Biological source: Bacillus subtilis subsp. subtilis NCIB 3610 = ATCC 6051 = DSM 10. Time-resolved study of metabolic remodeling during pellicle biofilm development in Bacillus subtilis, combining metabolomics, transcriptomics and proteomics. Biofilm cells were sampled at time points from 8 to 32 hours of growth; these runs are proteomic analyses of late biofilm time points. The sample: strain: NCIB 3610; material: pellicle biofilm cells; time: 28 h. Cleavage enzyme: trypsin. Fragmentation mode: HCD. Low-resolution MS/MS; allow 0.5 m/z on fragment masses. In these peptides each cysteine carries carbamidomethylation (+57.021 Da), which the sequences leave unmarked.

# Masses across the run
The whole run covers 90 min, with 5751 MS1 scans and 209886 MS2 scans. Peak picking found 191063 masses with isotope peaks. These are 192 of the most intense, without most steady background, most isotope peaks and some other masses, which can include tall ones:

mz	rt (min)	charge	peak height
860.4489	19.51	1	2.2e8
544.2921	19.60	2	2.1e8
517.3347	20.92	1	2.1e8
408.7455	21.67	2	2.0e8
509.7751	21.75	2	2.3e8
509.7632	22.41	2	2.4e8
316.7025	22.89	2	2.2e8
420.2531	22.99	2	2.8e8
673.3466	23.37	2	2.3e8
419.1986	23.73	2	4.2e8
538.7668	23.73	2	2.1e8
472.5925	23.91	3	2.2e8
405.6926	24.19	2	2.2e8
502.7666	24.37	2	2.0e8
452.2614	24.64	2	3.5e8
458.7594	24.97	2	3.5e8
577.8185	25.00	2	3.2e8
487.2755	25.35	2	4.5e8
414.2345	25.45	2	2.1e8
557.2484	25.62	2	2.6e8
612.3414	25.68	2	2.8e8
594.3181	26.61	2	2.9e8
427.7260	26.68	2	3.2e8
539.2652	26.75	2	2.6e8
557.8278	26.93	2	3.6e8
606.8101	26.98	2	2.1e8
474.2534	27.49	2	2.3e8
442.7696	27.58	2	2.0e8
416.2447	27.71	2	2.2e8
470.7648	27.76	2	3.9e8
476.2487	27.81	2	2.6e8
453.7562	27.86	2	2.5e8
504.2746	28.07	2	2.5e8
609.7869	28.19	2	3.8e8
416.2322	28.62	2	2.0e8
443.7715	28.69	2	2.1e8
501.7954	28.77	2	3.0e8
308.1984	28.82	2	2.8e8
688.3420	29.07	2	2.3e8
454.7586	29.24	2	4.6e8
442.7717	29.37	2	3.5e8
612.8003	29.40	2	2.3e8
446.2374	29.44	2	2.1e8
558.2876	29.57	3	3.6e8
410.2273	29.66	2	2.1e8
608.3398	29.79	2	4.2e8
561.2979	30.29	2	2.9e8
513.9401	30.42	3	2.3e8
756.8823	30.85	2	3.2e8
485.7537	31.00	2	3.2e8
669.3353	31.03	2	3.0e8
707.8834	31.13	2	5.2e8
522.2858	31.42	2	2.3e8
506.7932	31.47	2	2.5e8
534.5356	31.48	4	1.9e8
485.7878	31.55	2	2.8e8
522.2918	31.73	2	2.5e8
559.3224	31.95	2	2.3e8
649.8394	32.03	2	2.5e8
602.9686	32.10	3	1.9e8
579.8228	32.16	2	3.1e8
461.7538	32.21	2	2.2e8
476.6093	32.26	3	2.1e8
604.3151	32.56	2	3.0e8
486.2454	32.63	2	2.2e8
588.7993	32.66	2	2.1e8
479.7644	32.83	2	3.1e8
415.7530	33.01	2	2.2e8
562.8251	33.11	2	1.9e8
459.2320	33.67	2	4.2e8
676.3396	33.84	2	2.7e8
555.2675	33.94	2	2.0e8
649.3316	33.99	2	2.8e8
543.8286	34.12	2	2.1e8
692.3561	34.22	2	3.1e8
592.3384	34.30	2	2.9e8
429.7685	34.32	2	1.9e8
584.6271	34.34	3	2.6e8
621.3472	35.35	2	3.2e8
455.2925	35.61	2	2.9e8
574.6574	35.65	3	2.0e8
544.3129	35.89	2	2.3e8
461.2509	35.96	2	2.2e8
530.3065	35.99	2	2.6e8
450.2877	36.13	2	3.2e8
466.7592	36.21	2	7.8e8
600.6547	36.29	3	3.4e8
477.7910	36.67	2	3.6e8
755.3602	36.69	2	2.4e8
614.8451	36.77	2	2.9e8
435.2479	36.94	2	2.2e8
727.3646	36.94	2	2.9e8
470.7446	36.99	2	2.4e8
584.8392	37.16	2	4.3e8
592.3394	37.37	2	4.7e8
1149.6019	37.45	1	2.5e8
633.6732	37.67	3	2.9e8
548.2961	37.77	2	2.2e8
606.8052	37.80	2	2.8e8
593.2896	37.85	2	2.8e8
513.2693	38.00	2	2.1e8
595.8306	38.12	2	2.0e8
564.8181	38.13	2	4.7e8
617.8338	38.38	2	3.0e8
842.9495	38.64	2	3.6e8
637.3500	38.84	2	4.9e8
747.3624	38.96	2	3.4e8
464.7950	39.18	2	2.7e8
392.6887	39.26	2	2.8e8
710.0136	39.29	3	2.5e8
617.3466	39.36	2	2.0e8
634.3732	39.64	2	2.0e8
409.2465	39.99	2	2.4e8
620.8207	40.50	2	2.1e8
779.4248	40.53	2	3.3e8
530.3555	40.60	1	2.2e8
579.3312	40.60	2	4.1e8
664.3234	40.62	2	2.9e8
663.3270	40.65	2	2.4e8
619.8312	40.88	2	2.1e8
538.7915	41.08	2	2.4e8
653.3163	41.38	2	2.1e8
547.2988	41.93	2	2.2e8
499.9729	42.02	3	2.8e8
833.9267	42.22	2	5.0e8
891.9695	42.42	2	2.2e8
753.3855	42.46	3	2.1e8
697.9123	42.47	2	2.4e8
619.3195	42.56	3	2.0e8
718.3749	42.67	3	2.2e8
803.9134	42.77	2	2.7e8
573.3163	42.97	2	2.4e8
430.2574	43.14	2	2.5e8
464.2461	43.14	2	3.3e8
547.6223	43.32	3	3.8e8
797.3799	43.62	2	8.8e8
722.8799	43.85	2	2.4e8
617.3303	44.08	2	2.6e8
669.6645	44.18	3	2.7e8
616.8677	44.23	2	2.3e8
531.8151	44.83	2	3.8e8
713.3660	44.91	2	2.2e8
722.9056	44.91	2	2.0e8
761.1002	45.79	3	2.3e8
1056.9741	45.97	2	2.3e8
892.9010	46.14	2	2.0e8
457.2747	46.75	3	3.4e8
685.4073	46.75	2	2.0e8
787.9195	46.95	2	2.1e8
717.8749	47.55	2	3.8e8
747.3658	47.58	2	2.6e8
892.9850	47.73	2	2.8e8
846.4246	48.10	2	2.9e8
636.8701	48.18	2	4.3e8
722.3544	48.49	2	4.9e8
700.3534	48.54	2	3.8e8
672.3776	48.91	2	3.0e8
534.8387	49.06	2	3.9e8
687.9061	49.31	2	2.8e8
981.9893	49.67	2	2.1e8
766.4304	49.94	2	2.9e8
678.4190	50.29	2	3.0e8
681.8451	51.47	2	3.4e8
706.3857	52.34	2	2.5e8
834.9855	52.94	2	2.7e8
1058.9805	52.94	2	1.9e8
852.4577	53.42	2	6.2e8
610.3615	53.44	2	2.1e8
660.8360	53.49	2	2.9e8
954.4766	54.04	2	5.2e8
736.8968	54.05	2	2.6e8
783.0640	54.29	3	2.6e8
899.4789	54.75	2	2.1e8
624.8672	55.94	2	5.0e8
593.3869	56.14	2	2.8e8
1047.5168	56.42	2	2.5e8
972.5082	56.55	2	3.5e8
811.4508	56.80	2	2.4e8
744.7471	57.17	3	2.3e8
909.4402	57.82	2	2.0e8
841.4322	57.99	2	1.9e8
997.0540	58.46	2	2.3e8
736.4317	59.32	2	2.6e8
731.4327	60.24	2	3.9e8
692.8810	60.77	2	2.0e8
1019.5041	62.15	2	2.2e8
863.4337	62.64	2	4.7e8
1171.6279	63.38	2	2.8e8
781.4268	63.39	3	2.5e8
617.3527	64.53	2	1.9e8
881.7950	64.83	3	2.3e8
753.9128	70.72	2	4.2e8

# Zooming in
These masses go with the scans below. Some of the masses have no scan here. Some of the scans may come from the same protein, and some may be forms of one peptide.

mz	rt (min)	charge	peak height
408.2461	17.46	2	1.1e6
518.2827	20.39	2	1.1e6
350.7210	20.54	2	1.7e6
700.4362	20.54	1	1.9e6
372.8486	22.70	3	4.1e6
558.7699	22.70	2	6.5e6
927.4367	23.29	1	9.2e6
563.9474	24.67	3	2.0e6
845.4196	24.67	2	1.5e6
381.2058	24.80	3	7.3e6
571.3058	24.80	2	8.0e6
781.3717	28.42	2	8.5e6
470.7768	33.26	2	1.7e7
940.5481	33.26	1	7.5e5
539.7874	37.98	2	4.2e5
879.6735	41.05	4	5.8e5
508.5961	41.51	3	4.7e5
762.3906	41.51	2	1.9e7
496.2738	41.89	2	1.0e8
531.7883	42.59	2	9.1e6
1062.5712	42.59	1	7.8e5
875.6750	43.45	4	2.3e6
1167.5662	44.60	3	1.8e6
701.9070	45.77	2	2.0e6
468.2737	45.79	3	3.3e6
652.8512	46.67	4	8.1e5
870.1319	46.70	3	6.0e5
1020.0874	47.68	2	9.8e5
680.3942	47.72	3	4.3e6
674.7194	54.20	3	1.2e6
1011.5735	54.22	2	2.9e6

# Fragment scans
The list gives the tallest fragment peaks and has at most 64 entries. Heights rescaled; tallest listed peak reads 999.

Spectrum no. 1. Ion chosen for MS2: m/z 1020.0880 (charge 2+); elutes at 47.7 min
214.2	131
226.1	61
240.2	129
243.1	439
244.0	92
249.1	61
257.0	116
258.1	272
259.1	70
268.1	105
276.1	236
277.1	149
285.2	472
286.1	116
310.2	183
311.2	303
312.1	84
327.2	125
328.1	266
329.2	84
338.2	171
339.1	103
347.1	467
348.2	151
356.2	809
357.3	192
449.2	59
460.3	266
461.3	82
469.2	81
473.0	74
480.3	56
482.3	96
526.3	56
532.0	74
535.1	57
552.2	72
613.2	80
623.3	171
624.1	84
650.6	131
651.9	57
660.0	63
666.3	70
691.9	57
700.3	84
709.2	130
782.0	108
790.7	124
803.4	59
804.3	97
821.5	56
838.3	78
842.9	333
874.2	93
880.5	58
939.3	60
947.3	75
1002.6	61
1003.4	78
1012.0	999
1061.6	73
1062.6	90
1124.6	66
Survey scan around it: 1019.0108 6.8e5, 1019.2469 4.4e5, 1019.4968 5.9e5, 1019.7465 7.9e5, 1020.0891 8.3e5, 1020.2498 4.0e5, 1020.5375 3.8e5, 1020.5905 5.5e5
Candidate sequences:
1. QGGIPVIRPLQGTVYLAEK - 0.99
Source protein: Uncharacterized protein YjjA (yjjA, O34394)
Fragment assignments:
276.1,y2 +EK
347.1,y3 +A
460.3,y4 +L
623.3,y5 +Y
880.5,y8 +GTV
842.9,y15++
243.1,b3 +QGG
356.2,b4 +I
821.5,b8
258.1,y2-H2O
226.1,b3-NH3
338.2,b4-H2O
803.4,b8-H2O
328.1,a4
1012.0,precursor-NH3++
357.3,b4 M+1
461.3,y4 M+1
624.1,y5 M+1

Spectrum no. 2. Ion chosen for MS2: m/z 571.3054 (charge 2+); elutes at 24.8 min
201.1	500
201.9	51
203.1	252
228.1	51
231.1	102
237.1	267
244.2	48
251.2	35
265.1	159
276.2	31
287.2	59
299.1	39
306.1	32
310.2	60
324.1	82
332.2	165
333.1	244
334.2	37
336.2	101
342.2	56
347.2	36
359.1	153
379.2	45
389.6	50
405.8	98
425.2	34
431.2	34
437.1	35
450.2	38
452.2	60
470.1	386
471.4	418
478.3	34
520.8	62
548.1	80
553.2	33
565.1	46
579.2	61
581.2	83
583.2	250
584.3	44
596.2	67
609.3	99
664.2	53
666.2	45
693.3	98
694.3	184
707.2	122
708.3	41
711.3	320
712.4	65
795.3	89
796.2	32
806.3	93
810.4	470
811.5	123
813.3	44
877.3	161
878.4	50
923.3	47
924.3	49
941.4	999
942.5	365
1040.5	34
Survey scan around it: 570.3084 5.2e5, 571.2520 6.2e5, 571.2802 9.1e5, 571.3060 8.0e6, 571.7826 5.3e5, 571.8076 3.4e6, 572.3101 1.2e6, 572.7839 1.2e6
Candidate sequences:
1. TVMVQLHGEK - 0.99
Source protein: Uncharacterized protein YjjA (yjjA, O34394)
Fragment assignments:
276.2,y2 +EK
333.1,y3 +G
470.1,y4 +H
583.2,y5 +L
711.3,y6 +Q
810.4,y7 +V
405.8,y7++
941.4,y8 +M
471.4,y8++
1040.5,y9 +V
520.8,y9++
201.1,b2 +TV
332.2,b3 +M
431.2,b4 +V
452.2,y4-H2O
693.3,y6-H2O
694.3,y6-NH3
923.3,y8-H2O
924.3,y8-NH3
584.3,y5 M+1
712.4,y6 M+1
811.5,y7 M+1
942.5,y8 M+1

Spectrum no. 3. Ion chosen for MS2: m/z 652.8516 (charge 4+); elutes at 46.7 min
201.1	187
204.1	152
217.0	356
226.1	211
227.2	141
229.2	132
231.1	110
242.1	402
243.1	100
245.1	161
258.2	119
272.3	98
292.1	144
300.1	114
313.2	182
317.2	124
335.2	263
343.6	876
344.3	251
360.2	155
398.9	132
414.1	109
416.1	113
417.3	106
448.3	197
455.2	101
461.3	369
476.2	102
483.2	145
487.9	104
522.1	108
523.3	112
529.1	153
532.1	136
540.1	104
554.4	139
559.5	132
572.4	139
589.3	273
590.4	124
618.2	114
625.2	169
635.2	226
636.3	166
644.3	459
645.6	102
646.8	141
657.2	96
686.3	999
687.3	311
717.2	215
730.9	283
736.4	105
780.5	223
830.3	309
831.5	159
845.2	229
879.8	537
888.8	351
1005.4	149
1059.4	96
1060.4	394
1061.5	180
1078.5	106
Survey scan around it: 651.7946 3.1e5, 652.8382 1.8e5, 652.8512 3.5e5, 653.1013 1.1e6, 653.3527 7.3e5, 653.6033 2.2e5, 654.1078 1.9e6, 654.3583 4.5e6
Candidate sequences:
1. GLAAYKIPDRVEFVESFPQTGVGK - 0.99
Source protein: 2,3-dihydroxybenzoate-AMP ligase (dhbE, P40871)
Fragment assignments:
204.1,y2 +GK
360.2,y4 +GV
461.3,y5 +T
231.1,y5++
589.3,y6 +Q
686.3,y7 +P
343.6,y7++
242.1,b3 +GLA
313.2,b4 +A
476.2,b5 +Y
730.9,b13++
780.5,b14++ +V
845.2,b15++ +E
888.8,b16++ +S
590.4,y6 M+1
687.3,y7 M+1

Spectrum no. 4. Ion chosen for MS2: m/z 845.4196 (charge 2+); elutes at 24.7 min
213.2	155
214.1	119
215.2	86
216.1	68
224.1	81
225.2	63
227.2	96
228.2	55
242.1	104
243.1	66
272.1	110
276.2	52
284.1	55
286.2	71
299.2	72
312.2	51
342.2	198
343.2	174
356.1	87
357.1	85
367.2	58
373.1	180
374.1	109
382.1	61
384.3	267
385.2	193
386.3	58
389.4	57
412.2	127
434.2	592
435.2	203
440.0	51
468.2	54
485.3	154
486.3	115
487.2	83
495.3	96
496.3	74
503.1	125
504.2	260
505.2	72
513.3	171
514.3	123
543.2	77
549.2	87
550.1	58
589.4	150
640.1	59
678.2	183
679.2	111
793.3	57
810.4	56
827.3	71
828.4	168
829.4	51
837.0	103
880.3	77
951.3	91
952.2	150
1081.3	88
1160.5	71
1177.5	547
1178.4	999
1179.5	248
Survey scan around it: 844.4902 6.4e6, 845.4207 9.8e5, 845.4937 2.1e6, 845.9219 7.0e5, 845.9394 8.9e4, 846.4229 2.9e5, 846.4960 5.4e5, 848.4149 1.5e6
Candidate sequences:
1. KLGITPEASDEDGTTR - 0.99
Source protein: Uncharacterized protein YjjA (yjjA, O34394)
Fragment assignments:
276.2,y2 +TR
434.2,y4 +GT
549.2,y5 +D
678.2,y6 +E
793.3,y7 +D
951.3,y9 +AS
1177.5,y11 +PE
589.4,y11++
242.1,b2 +KL
299.2,b3 +G
412.2,b4 +I
513.3,b5 +T
810.4,b8 +PEA
1160.5,y11-NH3
224.1,b2-H2O
495.3,b5-H2O
384.3,a4
485.3,a5
435.2,y4 M+1

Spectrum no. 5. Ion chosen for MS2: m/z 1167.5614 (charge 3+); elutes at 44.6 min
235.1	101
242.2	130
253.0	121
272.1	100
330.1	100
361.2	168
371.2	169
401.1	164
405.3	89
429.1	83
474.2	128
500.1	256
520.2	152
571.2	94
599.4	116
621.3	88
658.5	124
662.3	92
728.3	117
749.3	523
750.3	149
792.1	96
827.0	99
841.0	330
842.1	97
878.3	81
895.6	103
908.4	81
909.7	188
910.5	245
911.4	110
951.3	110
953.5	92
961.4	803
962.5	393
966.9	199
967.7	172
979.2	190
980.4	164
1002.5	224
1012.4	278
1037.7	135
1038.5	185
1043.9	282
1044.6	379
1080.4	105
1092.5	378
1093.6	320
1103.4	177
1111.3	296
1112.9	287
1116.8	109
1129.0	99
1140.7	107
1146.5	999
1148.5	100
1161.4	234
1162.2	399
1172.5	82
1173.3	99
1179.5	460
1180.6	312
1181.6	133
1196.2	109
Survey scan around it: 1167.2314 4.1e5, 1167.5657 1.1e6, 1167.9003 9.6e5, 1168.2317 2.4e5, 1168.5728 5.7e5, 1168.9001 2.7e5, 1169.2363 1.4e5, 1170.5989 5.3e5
Candidate sequences:
1. VAAEEVENHLLAHPAVHDAAM(ox)VSMPDQ(deam)FLGER - 0.80
2. anything else - 0.20
Source protein: 2,3-dihydroxybenzoate-AMP ligase (dhbE, P40871), if the peptide is right
Fragment assignments:
361.2,y3 +GER
474.2,y4 +L
621.3,y5 +F
749.3,y13++
1044.6,y19++
1112.9,y20++ +H
1148.5,y21++ +A
242.2,b3 +VAA
371.2,b4 +E
500.1,b5 +E
599.4,b6 +V
728.3,b7 +E
1092.5,b10 +NHL
841.0,b16++
909.7,b17++ +H
966.9,b18++ +D
1002.5,b19++ +A
1161.4,b22++ +AM(ox)V

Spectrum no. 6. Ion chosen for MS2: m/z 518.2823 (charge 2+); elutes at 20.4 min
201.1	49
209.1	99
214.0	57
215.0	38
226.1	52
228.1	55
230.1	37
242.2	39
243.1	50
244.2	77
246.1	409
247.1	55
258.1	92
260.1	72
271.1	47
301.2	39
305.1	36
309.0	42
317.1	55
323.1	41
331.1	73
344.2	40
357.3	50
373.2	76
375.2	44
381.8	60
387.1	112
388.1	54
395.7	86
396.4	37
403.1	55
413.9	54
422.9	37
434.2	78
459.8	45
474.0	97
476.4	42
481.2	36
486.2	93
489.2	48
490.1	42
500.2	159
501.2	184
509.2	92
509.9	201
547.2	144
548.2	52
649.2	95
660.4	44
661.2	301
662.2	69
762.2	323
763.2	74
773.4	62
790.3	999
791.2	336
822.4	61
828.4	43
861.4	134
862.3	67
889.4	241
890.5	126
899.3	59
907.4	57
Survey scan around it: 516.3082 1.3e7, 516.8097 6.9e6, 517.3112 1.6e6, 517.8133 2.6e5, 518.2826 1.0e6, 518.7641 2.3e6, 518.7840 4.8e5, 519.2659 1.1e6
Candidate sequences:
1. GRGYINEVK - 0.99
Source protein: Uncharacterized protein YjjA (yjjA, O34394)
Fragment assignments:
246.1,y2 +VK
375.2,y3 +E
489.2,y4 +N
822.4,y7 +GYI
214.0,b2 +GR
271.1,b3 +G
434.2,b4 +Y
547.2,b5 +I
661.2,b6 +N
790.3,b7 +E
395.7,b7++
889.4,b8 +V
228.1,y2-H2O
243.1,a3
861.4,a8
509.2,precursor-H2O++
548.2,b5 M+1
662.2,b6 M+1
791.2,b7 M+1
890.5,b8 M+1

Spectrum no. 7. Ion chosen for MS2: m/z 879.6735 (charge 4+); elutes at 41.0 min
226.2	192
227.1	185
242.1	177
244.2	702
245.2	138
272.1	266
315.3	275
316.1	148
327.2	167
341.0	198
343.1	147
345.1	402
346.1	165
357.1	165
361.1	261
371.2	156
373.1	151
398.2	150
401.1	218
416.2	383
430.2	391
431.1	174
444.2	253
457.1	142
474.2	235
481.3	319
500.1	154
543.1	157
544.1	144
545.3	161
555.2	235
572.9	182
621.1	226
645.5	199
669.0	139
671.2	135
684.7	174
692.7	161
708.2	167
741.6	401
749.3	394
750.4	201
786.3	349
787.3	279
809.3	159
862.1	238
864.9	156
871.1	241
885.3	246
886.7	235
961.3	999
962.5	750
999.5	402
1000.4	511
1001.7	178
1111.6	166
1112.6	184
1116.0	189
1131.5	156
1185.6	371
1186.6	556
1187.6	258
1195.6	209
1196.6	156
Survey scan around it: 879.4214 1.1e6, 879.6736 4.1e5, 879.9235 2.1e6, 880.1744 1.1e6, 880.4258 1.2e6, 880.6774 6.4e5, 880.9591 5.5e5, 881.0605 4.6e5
Candidate sequences:
1. VAAEEVENHLLAHPAVHDAAM(ox)VSM(ox)PDQFLGER - 0.99
Source protein: 2,3-dihydroxybenzoate-AMP ligase (dhbE, P40871)
Fragment assignments:
361.1,y3 +GER
474.2,y4 +L
621.1,y5 +F
749.3,y6 +Q
961.3,y8 +PD
1116.0,y30+++
242.1,b3 +VAA
371.2,b4 +E
500.1,b5 +E
741.6,b21+++
457.1,y4-NH3
343.1,y3-H2O or a4
1111.6,b21++ or y20-H2O++
1195.6,y10 or b23-H2O++
750.4,y6 M+1
962.5,y8 M+1

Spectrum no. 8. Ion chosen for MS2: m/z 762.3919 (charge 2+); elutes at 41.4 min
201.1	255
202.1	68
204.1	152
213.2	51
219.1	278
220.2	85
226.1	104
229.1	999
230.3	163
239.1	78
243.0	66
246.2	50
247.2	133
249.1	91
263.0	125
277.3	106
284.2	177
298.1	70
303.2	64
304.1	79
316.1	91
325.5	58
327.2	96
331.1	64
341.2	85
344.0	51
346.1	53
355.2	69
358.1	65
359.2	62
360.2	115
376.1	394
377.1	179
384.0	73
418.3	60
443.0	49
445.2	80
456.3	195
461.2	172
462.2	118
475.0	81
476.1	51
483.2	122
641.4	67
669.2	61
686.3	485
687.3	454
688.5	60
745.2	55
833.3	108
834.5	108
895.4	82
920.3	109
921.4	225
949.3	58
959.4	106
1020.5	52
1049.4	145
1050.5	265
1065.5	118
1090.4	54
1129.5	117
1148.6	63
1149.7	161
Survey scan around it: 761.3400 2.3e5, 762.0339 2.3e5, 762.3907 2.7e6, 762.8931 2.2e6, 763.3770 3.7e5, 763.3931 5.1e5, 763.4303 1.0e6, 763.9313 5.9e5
Compared with scan 3, the neutral mass is about 1084.61 Da lighter. The peaks in common include scan 3's y2, y4, y5 and y7.
Candidate sequences:
1. VEFVESFPQTGVGK - 0.99
Source protein: 2,3-dihydroxybenzoate-AMP ligase (dhbE, P40871)
Fragment assignments:
204.1,y2 +GK
303.2,y3 +V
360.2,y4 +G
461.2,y5 +T
686.3,y7 +PQ
833.3,y8 +F
920.3,y9 +S
1049.4,y10 +E
1148.6,y11 +V
229.1,b2 +VE
376.1,b3 +F
475.0,b4 +V
669.2,y7-NH3
358.1,b3-H2O
201.1,a2

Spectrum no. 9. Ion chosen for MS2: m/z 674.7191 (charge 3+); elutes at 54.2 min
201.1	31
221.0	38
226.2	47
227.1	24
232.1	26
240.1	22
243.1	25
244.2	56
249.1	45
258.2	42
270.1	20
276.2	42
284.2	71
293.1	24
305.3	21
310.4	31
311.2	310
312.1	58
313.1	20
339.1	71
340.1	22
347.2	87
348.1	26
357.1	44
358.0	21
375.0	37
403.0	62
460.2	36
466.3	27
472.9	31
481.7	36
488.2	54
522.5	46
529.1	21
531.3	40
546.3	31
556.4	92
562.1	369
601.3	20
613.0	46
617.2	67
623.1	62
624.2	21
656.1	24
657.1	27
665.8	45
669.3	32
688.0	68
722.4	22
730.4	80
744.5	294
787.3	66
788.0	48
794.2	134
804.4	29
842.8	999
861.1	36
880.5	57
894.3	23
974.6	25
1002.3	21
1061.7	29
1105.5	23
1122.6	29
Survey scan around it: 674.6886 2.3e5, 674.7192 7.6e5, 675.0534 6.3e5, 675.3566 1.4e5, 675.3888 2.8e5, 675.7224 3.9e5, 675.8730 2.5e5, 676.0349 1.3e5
Compared with scan 1, the neutral mass is about 17.03 Da lighter. The peaks in common include that scan's y2, y3, y4, y8 and y15++. Shifted by that mass: scan 1's b3 to 226.2, b4 to 339.1, b8 to 804.4.
Candidate sequences:
1. (pyro)-QGGIPVIRPLQGTVYLAEK - 0.99
Source protein: Uncharacterized protein YjjA (yjjA, O34394)
Fragment assignments:
276.2,y2 +EK
347.2,y3 +A
460.2,y4 +L
722.4,y6 +VY
880.5,y8 +GT
688.0,y12++
744.5,y13++ +I
794.2,y14++ +V
842.8,y15++ +P
562.1,y15+++
226.2,b3 +(pyro)-QGG
339.1,b4 +I
804.4,b8
258.2,y2-H2O
311.2,a4
556.4,y15-H2O+++ or y15-NH3+++

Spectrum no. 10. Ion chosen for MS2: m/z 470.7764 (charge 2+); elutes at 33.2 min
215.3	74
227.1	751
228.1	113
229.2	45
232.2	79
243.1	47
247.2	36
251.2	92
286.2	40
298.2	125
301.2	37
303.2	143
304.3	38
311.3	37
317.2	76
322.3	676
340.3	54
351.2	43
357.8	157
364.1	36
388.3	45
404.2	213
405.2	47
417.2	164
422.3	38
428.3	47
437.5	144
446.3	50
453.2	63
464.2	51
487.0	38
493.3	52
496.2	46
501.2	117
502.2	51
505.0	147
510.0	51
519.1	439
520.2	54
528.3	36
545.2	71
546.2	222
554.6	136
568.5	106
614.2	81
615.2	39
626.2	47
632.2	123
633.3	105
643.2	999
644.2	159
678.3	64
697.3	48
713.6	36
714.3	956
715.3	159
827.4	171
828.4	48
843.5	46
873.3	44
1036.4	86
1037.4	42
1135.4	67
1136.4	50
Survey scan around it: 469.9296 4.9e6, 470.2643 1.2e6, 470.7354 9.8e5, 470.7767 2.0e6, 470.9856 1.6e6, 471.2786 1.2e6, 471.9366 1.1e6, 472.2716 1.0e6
Candidate sequences:
1. LLAPEIER - 0.99
Source protein: Uncharacterized protein YjjA (yjjA, O34394)
Fragment assignments:
417.2,y3 +IER
546.2,y4 +E
643.2,y5 +P
322.3,y5++
714.3,y6 +A
357.8,y6++
827.4,y7 +L
227.1,b2 +LL
298.2,b3 +A
286.2,y2-H2O
626.2,y5-NH3
697.3,y6-NH3
496.2,a5
644.2,y5 M+1
715.3,y6 M+1
828.4,y7 M+1

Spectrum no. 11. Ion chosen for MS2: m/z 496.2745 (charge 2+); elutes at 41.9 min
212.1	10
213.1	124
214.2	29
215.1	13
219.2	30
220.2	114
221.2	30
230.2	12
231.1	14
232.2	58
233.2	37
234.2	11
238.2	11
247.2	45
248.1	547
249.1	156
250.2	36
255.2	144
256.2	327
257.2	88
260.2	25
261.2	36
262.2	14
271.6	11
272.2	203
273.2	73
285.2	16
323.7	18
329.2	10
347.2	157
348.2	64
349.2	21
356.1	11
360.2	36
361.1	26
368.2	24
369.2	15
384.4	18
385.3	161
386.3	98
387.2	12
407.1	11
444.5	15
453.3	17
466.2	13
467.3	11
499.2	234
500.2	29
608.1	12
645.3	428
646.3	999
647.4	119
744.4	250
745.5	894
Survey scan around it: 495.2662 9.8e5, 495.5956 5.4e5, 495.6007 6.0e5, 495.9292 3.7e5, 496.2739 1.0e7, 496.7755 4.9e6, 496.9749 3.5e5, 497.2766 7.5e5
Candidate sequences:
1. SCVFIIPR - 0.98
Source protein: 2,3-dihydroxybenzoate-AMP ligase (dhbE, P40871)
Fragment assignments:
272.2,y2 +PR
385.3,y3 +I
645.3,y5 +FI
744.4,y6 +V
248.1,b2 +SC
347.2,b3 +V
255.2,y2-NH3
368.2,y3-NH3
220.2,a2

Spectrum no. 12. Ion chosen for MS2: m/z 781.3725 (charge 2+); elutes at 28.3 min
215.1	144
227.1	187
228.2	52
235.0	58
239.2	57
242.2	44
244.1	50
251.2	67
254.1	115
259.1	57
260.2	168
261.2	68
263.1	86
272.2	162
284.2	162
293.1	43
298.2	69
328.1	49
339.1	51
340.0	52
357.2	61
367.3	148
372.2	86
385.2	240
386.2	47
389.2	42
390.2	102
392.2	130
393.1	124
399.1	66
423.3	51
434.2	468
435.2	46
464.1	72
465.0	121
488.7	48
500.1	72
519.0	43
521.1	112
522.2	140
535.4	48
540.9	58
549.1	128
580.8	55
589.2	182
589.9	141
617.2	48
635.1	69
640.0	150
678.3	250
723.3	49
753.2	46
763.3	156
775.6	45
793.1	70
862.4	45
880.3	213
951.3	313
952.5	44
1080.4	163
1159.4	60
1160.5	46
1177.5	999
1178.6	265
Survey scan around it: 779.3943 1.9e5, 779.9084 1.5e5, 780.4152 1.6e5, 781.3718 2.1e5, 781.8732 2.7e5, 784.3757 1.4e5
Against scan 4, this peptide measures about 128.09 Da lighter. The peaks in common include that scan's y4, y6, y9, y11 and y11++. Shifted by that mass: that scan's b4 to 284.2 (b3 here), b5 to 385.2 (b4 here).
Candidate sequences:
1. LGITPEASDEDGTTR - 0.99
Source protein: Uncharacterized protein YjjA (yjjA, O34394)
Fragment assignments:
434.2,y4
678.3,y6 +ED
880.3,y8 +SD
951.3,y9 +A
1080.4,y10 +E
540.9,y10++
1177.5,y11 +P
589.2,y11++
640.0,y12++ +T
284.2,b3 +LGI
385.2,b4 +T
259.1,y2-NH3
862.4,y8-H2O
1159.4,y11-H2O
367.3,b4-H2O
357.2,a4
386.2,b4 M+1
435.2,y4 M+1
952.5,y9 M+1
1178.6,y11 M+1

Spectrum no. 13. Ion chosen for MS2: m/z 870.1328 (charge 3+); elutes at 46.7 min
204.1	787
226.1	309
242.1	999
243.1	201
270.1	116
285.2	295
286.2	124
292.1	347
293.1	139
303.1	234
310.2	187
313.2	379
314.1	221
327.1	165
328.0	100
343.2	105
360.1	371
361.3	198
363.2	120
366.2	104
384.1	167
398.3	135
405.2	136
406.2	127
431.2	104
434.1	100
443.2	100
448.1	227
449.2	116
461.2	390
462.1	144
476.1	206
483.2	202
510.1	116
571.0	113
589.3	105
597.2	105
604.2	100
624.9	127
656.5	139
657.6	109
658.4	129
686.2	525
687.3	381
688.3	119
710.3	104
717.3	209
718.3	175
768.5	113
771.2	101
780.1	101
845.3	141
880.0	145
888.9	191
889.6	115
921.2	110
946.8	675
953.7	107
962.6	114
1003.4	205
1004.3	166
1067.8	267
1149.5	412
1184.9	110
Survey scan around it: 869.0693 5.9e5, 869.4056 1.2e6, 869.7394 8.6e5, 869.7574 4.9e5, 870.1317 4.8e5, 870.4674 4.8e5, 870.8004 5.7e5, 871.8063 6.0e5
Same neutral mass as scan 3, at another charge and at about the same time. Shared peaks include that scan's b3, b4, b5, y2, y4, y5, y6 and y7.
Candidate sequences:
1. GLAAYKIPDRVEFVESFPQTGVGK - 0.99
Source protein: 2,3-dihydroxybenzoate-AMP ligase (dhbE, P40871)
Fragment assignments:
204.1,y2 +GK
303.1,y3 +V
360.1,y4 +G
461.2,y5 +T
589.3,y6 +Q
686.2,y7 +P
946.8,y17++
1003.4,y18++ +I
242.1,b3 +GLA
313.2,b4 +A
476.1,b5 +Y
604.2,b6 +K
717.3,b7 +I
443.2,y5-H2O
285.2,y3-H2O or a4
888.9,b16++ or y16-H2O++
462.1,y5 M+1

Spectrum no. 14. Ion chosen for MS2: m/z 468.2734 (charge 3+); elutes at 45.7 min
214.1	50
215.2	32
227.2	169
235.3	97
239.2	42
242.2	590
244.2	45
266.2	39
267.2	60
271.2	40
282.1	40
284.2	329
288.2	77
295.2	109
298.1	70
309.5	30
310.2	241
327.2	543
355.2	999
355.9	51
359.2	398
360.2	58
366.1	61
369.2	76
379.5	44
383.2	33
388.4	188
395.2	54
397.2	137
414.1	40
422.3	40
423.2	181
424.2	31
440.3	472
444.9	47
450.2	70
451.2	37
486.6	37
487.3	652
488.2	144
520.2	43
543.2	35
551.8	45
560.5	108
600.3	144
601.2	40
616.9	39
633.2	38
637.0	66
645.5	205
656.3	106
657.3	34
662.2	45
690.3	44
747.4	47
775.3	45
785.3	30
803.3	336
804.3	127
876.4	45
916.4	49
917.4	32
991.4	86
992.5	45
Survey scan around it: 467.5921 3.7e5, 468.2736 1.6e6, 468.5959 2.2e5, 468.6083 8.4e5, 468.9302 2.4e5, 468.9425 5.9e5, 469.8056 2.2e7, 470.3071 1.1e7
Candidate sequences:
1. IGLKDEFLQAIR - 0.99
Source protein: Uncharacterized protein YjjA (yjjA, O34394)
Fragment assignments:
288.2,y2 +IR
359.2,y3 +A
487.3,y4 +Q
600.3,y5 +L
747.4,y6 +F
876.4,y7 +E
991.4,y8 +D
560.5,y9++ +K
616.9,y10++ +L
645.5,y11++ +G
284.2,b3 +IGL
656.3,b6 +KDE
803.3,b7 +F
916.4,b8 +L
266.2,b3-H2O
395.2,b4-NH3
785.3,b7-H2O
360.2,y3 M+1
488.2,y4 M+1
601.2,y5 M+1
657.3,b6 M+1
804.3,b7 M+1
917.4,b8 M+1
992.5,y8 M+1

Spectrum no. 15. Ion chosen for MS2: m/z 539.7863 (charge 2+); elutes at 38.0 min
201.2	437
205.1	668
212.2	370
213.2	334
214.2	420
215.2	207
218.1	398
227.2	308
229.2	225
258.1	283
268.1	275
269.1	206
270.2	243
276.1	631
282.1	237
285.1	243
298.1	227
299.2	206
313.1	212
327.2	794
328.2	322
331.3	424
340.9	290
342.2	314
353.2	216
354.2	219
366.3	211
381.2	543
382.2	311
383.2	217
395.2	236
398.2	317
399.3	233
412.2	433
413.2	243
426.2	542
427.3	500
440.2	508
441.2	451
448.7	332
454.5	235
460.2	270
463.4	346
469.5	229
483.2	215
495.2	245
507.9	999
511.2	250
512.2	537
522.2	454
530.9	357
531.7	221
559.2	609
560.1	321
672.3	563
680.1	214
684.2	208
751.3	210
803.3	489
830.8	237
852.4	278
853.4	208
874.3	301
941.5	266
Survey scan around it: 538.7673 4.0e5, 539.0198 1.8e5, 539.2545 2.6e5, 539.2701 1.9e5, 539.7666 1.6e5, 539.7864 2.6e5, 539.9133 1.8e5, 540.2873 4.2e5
Candidate sequences:
1. M(ox)GAMIVELAK - 0.99
Source protein: Uncharacterized protein YjjA (yjjA, O34394)
Fragment assignments:
218.1,y2 +AK
331.3,y3 +L
460.2,y4 +E
559.2,y5 +V
672.3,y6 +I
803.3,y7 +M
874.3,y8 +A
205.1,b2 +M(ox)G
276.1,b3 +A
258.1,b3-H2O
530.9,precursor-H2O++

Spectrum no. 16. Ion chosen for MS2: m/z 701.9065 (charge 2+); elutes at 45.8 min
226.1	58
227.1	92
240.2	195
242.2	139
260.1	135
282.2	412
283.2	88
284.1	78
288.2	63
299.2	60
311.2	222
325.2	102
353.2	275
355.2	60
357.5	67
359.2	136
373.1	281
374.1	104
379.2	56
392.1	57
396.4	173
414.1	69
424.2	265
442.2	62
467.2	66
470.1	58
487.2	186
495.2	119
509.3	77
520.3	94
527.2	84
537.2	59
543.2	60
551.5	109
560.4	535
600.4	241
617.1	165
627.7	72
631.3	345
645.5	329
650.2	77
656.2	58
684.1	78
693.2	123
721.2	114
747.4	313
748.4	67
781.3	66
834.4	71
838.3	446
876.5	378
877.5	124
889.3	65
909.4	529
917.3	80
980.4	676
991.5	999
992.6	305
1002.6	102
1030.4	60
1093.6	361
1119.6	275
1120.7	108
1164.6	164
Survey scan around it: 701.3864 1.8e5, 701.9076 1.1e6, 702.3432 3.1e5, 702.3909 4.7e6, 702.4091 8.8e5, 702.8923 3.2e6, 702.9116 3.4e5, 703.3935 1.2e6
Same neutral mass as scan 14, in a different charge state and at about the same time. The peaks in common include scan 14's y4, y5, y6, y7, y8, y9++, y10++ and y11++.
Candidate sequences:
1. IGLKDEFLQAIR - 0.99
Source protein: Uncharacterized protein YjjA (yjjA, O34394)
Fragment assignments:
288.2,y2 +IR
359.2,y3 +A
487.2,y4 +Q
600.4,y5 +L
747.4,y6 +F
876.5,y7 +E
991.5,y8 +D
1119.6,y9 +K
560.4,y9++
617.1,y10++ +L
645.5,y11++ +G
284.1,b3 +IGL
527.2,b5 +KD
656.2,b6 +E
551.5,y9-H2O++
509.3,b5-H2O
693.2,precursor-H2O++
748.4,y6 M+1
877.5,y7 M+1
992.6,y8 M+1
1120.7,y9 M+1

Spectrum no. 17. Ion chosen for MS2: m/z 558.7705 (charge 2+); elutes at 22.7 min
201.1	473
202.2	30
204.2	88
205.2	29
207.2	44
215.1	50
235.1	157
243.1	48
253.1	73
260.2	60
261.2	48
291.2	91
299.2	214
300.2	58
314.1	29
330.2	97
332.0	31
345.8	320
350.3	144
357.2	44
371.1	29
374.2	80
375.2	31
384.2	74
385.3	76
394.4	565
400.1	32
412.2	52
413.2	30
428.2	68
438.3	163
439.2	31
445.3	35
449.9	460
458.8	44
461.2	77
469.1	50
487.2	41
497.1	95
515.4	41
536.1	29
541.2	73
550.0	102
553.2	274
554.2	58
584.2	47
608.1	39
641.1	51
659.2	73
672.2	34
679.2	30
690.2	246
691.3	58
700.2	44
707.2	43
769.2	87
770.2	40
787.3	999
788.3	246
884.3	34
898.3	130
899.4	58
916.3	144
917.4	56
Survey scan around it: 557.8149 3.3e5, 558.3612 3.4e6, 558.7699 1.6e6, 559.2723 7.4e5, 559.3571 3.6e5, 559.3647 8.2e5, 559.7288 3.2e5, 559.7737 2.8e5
Candidate sequences:
1. SLEPHDFSGK - 0.99
Source protein: Uncharacterized protein YjjA (yjjA, O34394)
Fragment assignments:
204.2,y2 +GK
291.2,y3 +S
438.3,y4 +F
553.2,y5 +D
690.2,y6 +H
345.8,y6++
787.3,y7 +P
394.4,y7++
916.3,y8 +E
201.1,b2 +SL
330.2,b3 +E
679.2,b6 +PHD
769.2,y7-H2O
898.3,y8-H2O
449.9,y8-H2O++
550.0,precursor-H2O++
439.2,y4 M+1
554.2,y5 M+1
691.3,y6 M+1
770.2,y7-H2O M+1
788.3,y7 M+1
917.4,y8 M+1

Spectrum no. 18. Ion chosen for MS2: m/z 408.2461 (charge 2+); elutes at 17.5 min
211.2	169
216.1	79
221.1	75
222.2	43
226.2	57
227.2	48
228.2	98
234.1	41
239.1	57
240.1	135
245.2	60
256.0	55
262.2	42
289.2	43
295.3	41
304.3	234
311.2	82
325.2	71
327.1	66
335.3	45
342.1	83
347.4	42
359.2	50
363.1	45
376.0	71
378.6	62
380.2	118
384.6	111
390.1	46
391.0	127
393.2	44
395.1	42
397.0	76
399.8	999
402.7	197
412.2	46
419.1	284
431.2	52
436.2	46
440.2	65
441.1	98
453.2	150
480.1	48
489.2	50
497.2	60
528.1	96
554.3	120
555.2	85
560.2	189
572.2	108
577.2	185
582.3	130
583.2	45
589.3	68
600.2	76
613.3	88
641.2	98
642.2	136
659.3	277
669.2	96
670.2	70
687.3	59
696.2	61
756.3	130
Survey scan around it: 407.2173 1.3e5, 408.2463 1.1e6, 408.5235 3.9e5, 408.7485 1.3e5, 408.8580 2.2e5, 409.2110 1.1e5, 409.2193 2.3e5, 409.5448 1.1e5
Candidate sequences:
1. RVAIGGSR - 0.99
Source protein: Uncharacterized protein YjjA (yjjA, O34394)
Fragment assignments:
262.2,y2 +SR
489.2,y5 +IGG
560.2,y6 +A
659.3,y7 +V
256.0,b2 +RV
327.1,b3 +A
440.2,b4 +I
497.2,b5 +G
554.3,b6 +G
641.2,b7 +S
359.2,y4-NH3
642.2,y7-NH3
239.1,b2-NH3
228.2,a2

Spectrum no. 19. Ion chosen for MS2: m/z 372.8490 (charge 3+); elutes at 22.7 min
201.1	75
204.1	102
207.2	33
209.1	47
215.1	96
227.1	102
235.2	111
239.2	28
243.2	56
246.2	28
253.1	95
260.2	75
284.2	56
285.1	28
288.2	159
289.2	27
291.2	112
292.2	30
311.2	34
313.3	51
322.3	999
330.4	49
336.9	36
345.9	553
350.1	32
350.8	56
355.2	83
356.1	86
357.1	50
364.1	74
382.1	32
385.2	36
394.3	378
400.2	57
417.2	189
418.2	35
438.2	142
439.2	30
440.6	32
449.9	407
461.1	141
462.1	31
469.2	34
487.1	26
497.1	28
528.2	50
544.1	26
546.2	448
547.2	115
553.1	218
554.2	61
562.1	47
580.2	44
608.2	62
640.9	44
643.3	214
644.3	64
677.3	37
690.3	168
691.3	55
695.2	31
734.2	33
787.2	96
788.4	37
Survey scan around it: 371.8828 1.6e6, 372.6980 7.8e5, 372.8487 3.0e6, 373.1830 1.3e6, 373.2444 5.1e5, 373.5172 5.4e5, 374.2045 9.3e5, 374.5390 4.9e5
The same neutral mass as scan 17, in a different charge state and at about the same time. Shared peaks include scan 17's y2, y3, y4, y5, y6, y6++, y7 and y7++.
Candidate sequences:
1. SLEPHDFSGK - 0.99
Source protein: Uncharacterized protein YjjA (yjjA, O34394)
Fragment assignments:
204.1,y2 +GK
291.2,y3 +S
438.2,y4 +F
553.1,y5 +D
690.3,y6 +H
345.9,y6++
787.2,y7 +P
394.3,y7++
201.1,b2 +SL
449.9,y8-H2O++
546.2,b5-H2O
439.2,y4 M+1
547.2,b5-H2O M+1
554.2,y5 M+1
691.3,y6 M+1
788.4,y7 M+1

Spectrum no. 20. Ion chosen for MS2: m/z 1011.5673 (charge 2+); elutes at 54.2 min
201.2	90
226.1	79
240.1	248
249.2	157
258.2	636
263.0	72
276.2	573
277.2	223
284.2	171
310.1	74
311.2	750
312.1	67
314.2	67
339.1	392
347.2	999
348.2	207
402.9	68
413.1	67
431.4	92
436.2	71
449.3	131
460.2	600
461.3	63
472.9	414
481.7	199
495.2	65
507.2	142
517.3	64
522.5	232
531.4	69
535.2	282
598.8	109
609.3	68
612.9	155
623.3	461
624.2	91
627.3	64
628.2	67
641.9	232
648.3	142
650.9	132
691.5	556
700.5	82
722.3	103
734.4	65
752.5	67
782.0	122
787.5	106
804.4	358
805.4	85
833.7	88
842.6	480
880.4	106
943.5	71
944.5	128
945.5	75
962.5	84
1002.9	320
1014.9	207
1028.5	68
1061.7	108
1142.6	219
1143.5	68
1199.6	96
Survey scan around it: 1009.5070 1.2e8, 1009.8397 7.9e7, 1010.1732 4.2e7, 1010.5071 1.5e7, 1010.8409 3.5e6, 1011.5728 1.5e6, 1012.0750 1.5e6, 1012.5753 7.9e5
The same neutral mass as scan 9, in a different charge state and at about the same time. Recurring here: scan 9's b4, b8, y2, y3, y4, y6, y8 and y15++.
Candidate sequences:
1. (pyro)-QGGIPVIRPLQGTVYLAEK - 0.90
Source protein: Uncharacterized protein YjjA (yjjA, O34394)
Fragment assignments:
276.2,y2 +EK
347.2,y3 +A
460.2,y4 +L
623.3,y5 +Y
722.3,y6 +V
880.4,y8 +GT
842.6,y15++
226.1,b3 +(pyro)-QGG
339.1,b4 +I
436.2,b5 +P
535.2,b6 +V
648.3,b7 +I
804.4,b8 +R
1142.6,b11 +PLQ
1199.6,b12 +G
650.9,b13++ +T
700.5,b14++ +V
782.0,b15++ +Y
517.3,b6-H2O
787.5,b8-NH3
507.2,a6
1002.9,precursor-H2O++
461.3,y4 M+1
624.2,y5 M+1
1143.5,b11 M+1

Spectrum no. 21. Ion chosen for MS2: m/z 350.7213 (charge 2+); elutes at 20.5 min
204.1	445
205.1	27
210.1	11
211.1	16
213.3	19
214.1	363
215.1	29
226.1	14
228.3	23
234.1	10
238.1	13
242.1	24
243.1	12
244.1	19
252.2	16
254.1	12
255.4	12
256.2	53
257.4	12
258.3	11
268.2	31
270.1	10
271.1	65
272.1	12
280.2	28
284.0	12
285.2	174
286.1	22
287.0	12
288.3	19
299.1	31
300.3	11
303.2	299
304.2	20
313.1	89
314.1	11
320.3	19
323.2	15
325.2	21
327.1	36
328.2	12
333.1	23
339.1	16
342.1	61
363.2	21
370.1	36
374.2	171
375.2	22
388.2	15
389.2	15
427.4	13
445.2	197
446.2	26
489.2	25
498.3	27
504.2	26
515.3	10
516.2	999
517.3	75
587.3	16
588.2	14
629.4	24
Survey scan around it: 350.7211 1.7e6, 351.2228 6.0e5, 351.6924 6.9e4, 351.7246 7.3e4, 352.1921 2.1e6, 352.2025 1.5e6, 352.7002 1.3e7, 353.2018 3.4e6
Candidate sequences:
1. AIAAAVGK - 0.99
Source protein: Uncharacterized protein YjjA (yjjA, O34394)
Fragment assignments:
204.1,y2 +GK
303.2,y3 +V
374.2,y4 +A
445.2,y5 +A
516.2,y6 +A
629.4,y7 +I
256.2,b3 +AIA
327.1,b4 +A
285.2,y3-H2O
498.3,y6-H2O
299.1,a4
375.2,y4 M+1
446.2,y5 M+1
517.3,y6 M+1

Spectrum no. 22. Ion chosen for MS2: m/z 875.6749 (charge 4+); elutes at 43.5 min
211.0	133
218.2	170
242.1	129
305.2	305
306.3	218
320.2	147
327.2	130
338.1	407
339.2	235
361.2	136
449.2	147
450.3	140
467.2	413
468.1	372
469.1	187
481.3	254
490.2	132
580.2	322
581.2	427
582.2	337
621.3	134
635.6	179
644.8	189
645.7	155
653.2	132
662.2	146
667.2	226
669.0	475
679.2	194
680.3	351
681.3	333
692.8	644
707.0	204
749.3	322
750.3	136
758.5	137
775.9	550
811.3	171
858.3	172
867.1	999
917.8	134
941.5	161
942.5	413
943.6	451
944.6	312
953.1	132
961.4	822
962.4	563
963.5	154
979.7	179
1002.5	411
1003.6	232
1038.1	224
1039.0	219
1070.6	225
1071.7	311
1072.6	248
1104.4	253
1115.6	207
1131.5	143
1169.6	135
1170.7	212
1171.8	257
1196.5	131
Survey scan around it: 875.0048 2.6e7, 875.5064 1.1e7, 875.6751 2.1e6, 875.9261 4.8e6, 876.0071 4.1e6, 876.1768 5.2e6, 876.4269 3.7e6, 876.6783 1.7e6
Relative to scan 7, this peptide measures about 15.99 Da lighter. The peaks in common include scan 7's b3, y3, y5, y6 and y8.
Candidate sequences:
1. VAAEEVENHLLAHPAVHDAAMVSM(ox)PDQFLGER - 0.65
2. VAAEEVENHLLAHPAVHDAAM(ox)VSMPDQFLGER - 0.20
The doubt is over which residue is modified.
Source protein: 2,3-dihydroxybenzoate-AMP ligase (dhbE, P40871)
Fragment assignments (best match):
361.2,y3 +GER
621.3,y5 +FL
749.3,y6 +Q
961.4,y8 +PD
242.1,b3 +VAA
490.2,b9++
1002.5,b19++
669.0,b19+++
1038.1,b20++ +A
692.8,b20+++
481.3,y8++ or b9-H2O++
750.3,y6 M+1
962.4,y8 M+1

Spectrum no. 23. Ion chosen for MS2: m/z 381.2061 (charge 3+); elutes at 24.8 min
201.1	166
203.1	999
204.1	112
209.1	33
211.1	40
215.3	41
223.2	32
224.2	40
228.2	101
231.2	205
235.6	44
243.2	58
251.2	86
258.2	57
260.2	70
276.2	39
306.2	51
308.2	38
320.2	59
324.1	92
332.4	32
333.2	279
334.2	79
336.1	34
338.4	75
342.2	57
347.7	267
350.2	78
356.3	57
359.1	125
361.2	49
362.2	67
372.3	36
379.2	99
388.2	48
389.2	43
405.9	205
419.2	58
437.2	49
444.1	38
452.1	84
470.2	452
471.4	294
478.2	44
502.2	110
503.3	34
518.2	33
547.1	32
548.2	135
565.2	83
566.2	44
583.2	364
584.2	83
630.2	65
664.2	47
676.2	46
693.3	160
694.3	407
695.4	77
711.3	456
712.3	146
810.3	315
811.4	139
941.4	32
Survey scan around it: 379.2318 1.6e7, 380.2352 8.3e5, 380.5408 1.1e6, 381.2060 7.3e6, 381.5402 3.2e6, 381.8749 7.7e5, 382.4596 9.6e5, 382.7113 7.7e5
Same neutral mass as scan 2, in a different charge state and at about the same time. Recurring here: scan 2's y2, y3, y4, y5, y6, y7, y7++ and y8.
Candidate sequences:
1. TVMVQLHGEK - 0.99
Source protein: Uncharacterized protein YjjA (yjjA, O34394)
Fragment assignments:
276.2,y2 +EK
333.2,y3 +G
470.2,y4 +H
583.2,y5 +L
711.3,y6 +Q
356.3,y6++
810.3,y7 +V
405.9,y7++
941.4,y8 +M
201.1,b2 +TV
452.1,y4-H2O
565.2,y5-H2O
693.3,y6-H2O
584.2,y5 M+1
712.3,y6 M+1
811.4,y7 M+1

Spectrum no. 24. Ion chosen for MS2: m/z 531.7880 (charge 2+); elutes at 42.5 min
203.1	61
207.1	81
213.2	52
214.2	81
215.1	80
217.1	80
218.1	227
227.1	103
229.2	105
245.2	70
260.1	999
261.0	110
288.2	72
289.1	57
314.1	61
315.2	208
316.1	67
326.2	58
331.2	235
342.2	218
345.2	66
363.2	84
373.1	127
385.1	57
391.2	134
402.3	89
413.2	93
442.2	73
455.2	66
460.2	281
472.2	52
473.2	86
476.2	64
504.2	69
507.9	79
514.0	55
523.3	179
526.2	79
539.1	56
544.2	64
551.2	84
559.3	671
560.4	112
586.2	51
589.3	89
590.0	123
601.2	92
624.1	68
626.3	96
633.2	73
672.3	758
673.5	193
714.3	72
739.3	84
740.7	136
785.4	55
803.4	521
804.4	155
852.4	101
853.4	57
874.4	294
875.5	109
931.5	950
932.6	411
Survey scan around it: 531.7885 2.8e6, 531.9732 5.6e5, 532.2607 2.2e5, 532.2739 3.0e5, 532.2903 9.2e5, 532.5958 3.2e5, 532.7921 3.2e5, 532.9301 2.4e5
Compared with scan 15, the neutral mass is about 16.00 Da lighter. Shared peaks include that scan's y2, y3, y4, y5, y6, y7 and y8. Shifted by that mass: scan 15's b3 to 260.1.
Candidate sequences:
1. MGAMIVELAK - 0.99
Source protein: Uncharacterized protein YjjA (yjjA, O34394)
Fragment assignments:
218.1,y2 +AK
331.2,y3 +L
460.2,y4 +E
559.3,y5 +V
672.3,y6 +I
803.4,y7 +M
402.3,y7++
874.4,y8 +A
931.5,y9 +G
260.1,b3 +MGA
391.2,b4 +M
504.2,b5 +I
314.1,y3-NH3
442.2,y4-H2O
785.4,y7-H2O
373.1,b4-H2O
714.3,b7-H2O
363.2,a4
476.2,a5
560.4,y5 M+1
673.5,y6 M+1
804.4,y7 M+1
875.5,y8 M+1
932.6,y9 M+1

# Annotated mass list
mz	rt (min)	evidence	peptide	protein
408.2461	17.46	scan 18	RVAIGGSR	yjjA
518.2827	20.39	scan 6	GRGYINEVK	yjjA
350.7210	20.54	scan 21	AIAAAVGK	yjjA
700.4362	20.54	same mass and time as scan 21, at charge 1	AIAAAVGK	yjjA
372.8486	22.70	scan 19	SLEPHDFSGK	yjjA
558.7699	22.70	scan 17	SLEPHDFSGK	yjjA
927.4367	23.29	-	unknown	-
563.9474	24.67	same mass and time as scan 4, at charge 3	KLGITPEASDEDGTTR	yjjA
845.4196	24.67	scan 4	KLGITPEASDEDGTTR	yjjA
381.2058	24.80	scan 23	TVMVQLHGEK	yjjA
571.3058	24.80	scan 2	TVMVQLHGEK	yjjA
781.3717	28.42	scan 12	LGITPEASDEDGTTR	yjjA
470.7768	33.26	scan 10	LLAPEIER	yjjA
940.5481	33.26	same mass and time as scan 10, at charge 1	LLAPEIER	yjjA
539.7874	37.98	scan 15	M(ox)GAMIVELAK	yjjA
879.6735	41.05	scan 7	VAAEEVENHLLAHPAVHDAAM(ox)VSM(ox)PDQFLGER	dhbE
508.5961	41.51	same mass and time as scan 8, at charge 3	VEFVESFPQTGVGK	dhbE
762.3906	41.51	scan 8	VEFVESFPQTGVGK	dhbE
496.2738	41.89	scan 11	SCVFIIPR	dhbE
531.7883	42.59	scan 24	MGAMIVELAK	yjjA
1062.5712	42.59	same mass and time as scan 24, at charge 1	MGAMIVELAK	yjjA
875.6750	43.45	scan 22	VAAEEVENHLLAHPAVHDAAMVSM(ox)PDQFLGER (site uncertain)	dhbE
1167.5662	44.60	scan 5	VAAEEVENHLLAHPAVHDAAM(ox)VSMPDQ(deam)FLGER (uncertain)	dhbE, if the peptide is right
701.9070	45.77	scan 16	IGLKDEFLQAIR	yjjA
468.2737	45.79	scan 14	IGLKDEFLQAIR	yjjA
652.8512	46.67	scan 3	GLAAYKIPDRVEFVESFPQTGVGK	dhbE
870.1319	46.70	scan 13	GLAAYKIPDRVEFVESFPQTGVGK	dhbE
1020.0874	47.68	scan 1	QGGIPVIRPLQGTVYLAEK	yjjA
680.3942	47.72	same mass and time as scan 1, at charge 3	QGGIPVIRPLQGTVYLAEK	yjjA
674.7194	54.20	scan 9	(pyro)-QGGIPVIRPLQGTVYLAEK	yjjA
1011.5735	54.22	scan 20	(pyro)-QGGIPVIRPLQGTVYLAEK	yjjA

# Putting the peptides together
- Scans 1, 2, 4, 6, 9, 10, 12, 14, 15, 16, 17, 18, 19, 20, 21, 23 and 24: 11 peptides of Uncharacterized protein YjjA (yjjA, O34394). These scans cover residues 9-16, 28-46, 81-92, 109-124, 129-148, 211-219, 226-233 and 247-264 of its 270 residues.
- Scans 3, 7, 8, 11, 13 and 22: 4 peptides of 2,3-dihydroxybenzoate-AMP ligase (dhbE, P40871). These scans cover residues 440-479 and 496-519 of its 539 residues. Scan 5 may belong here too.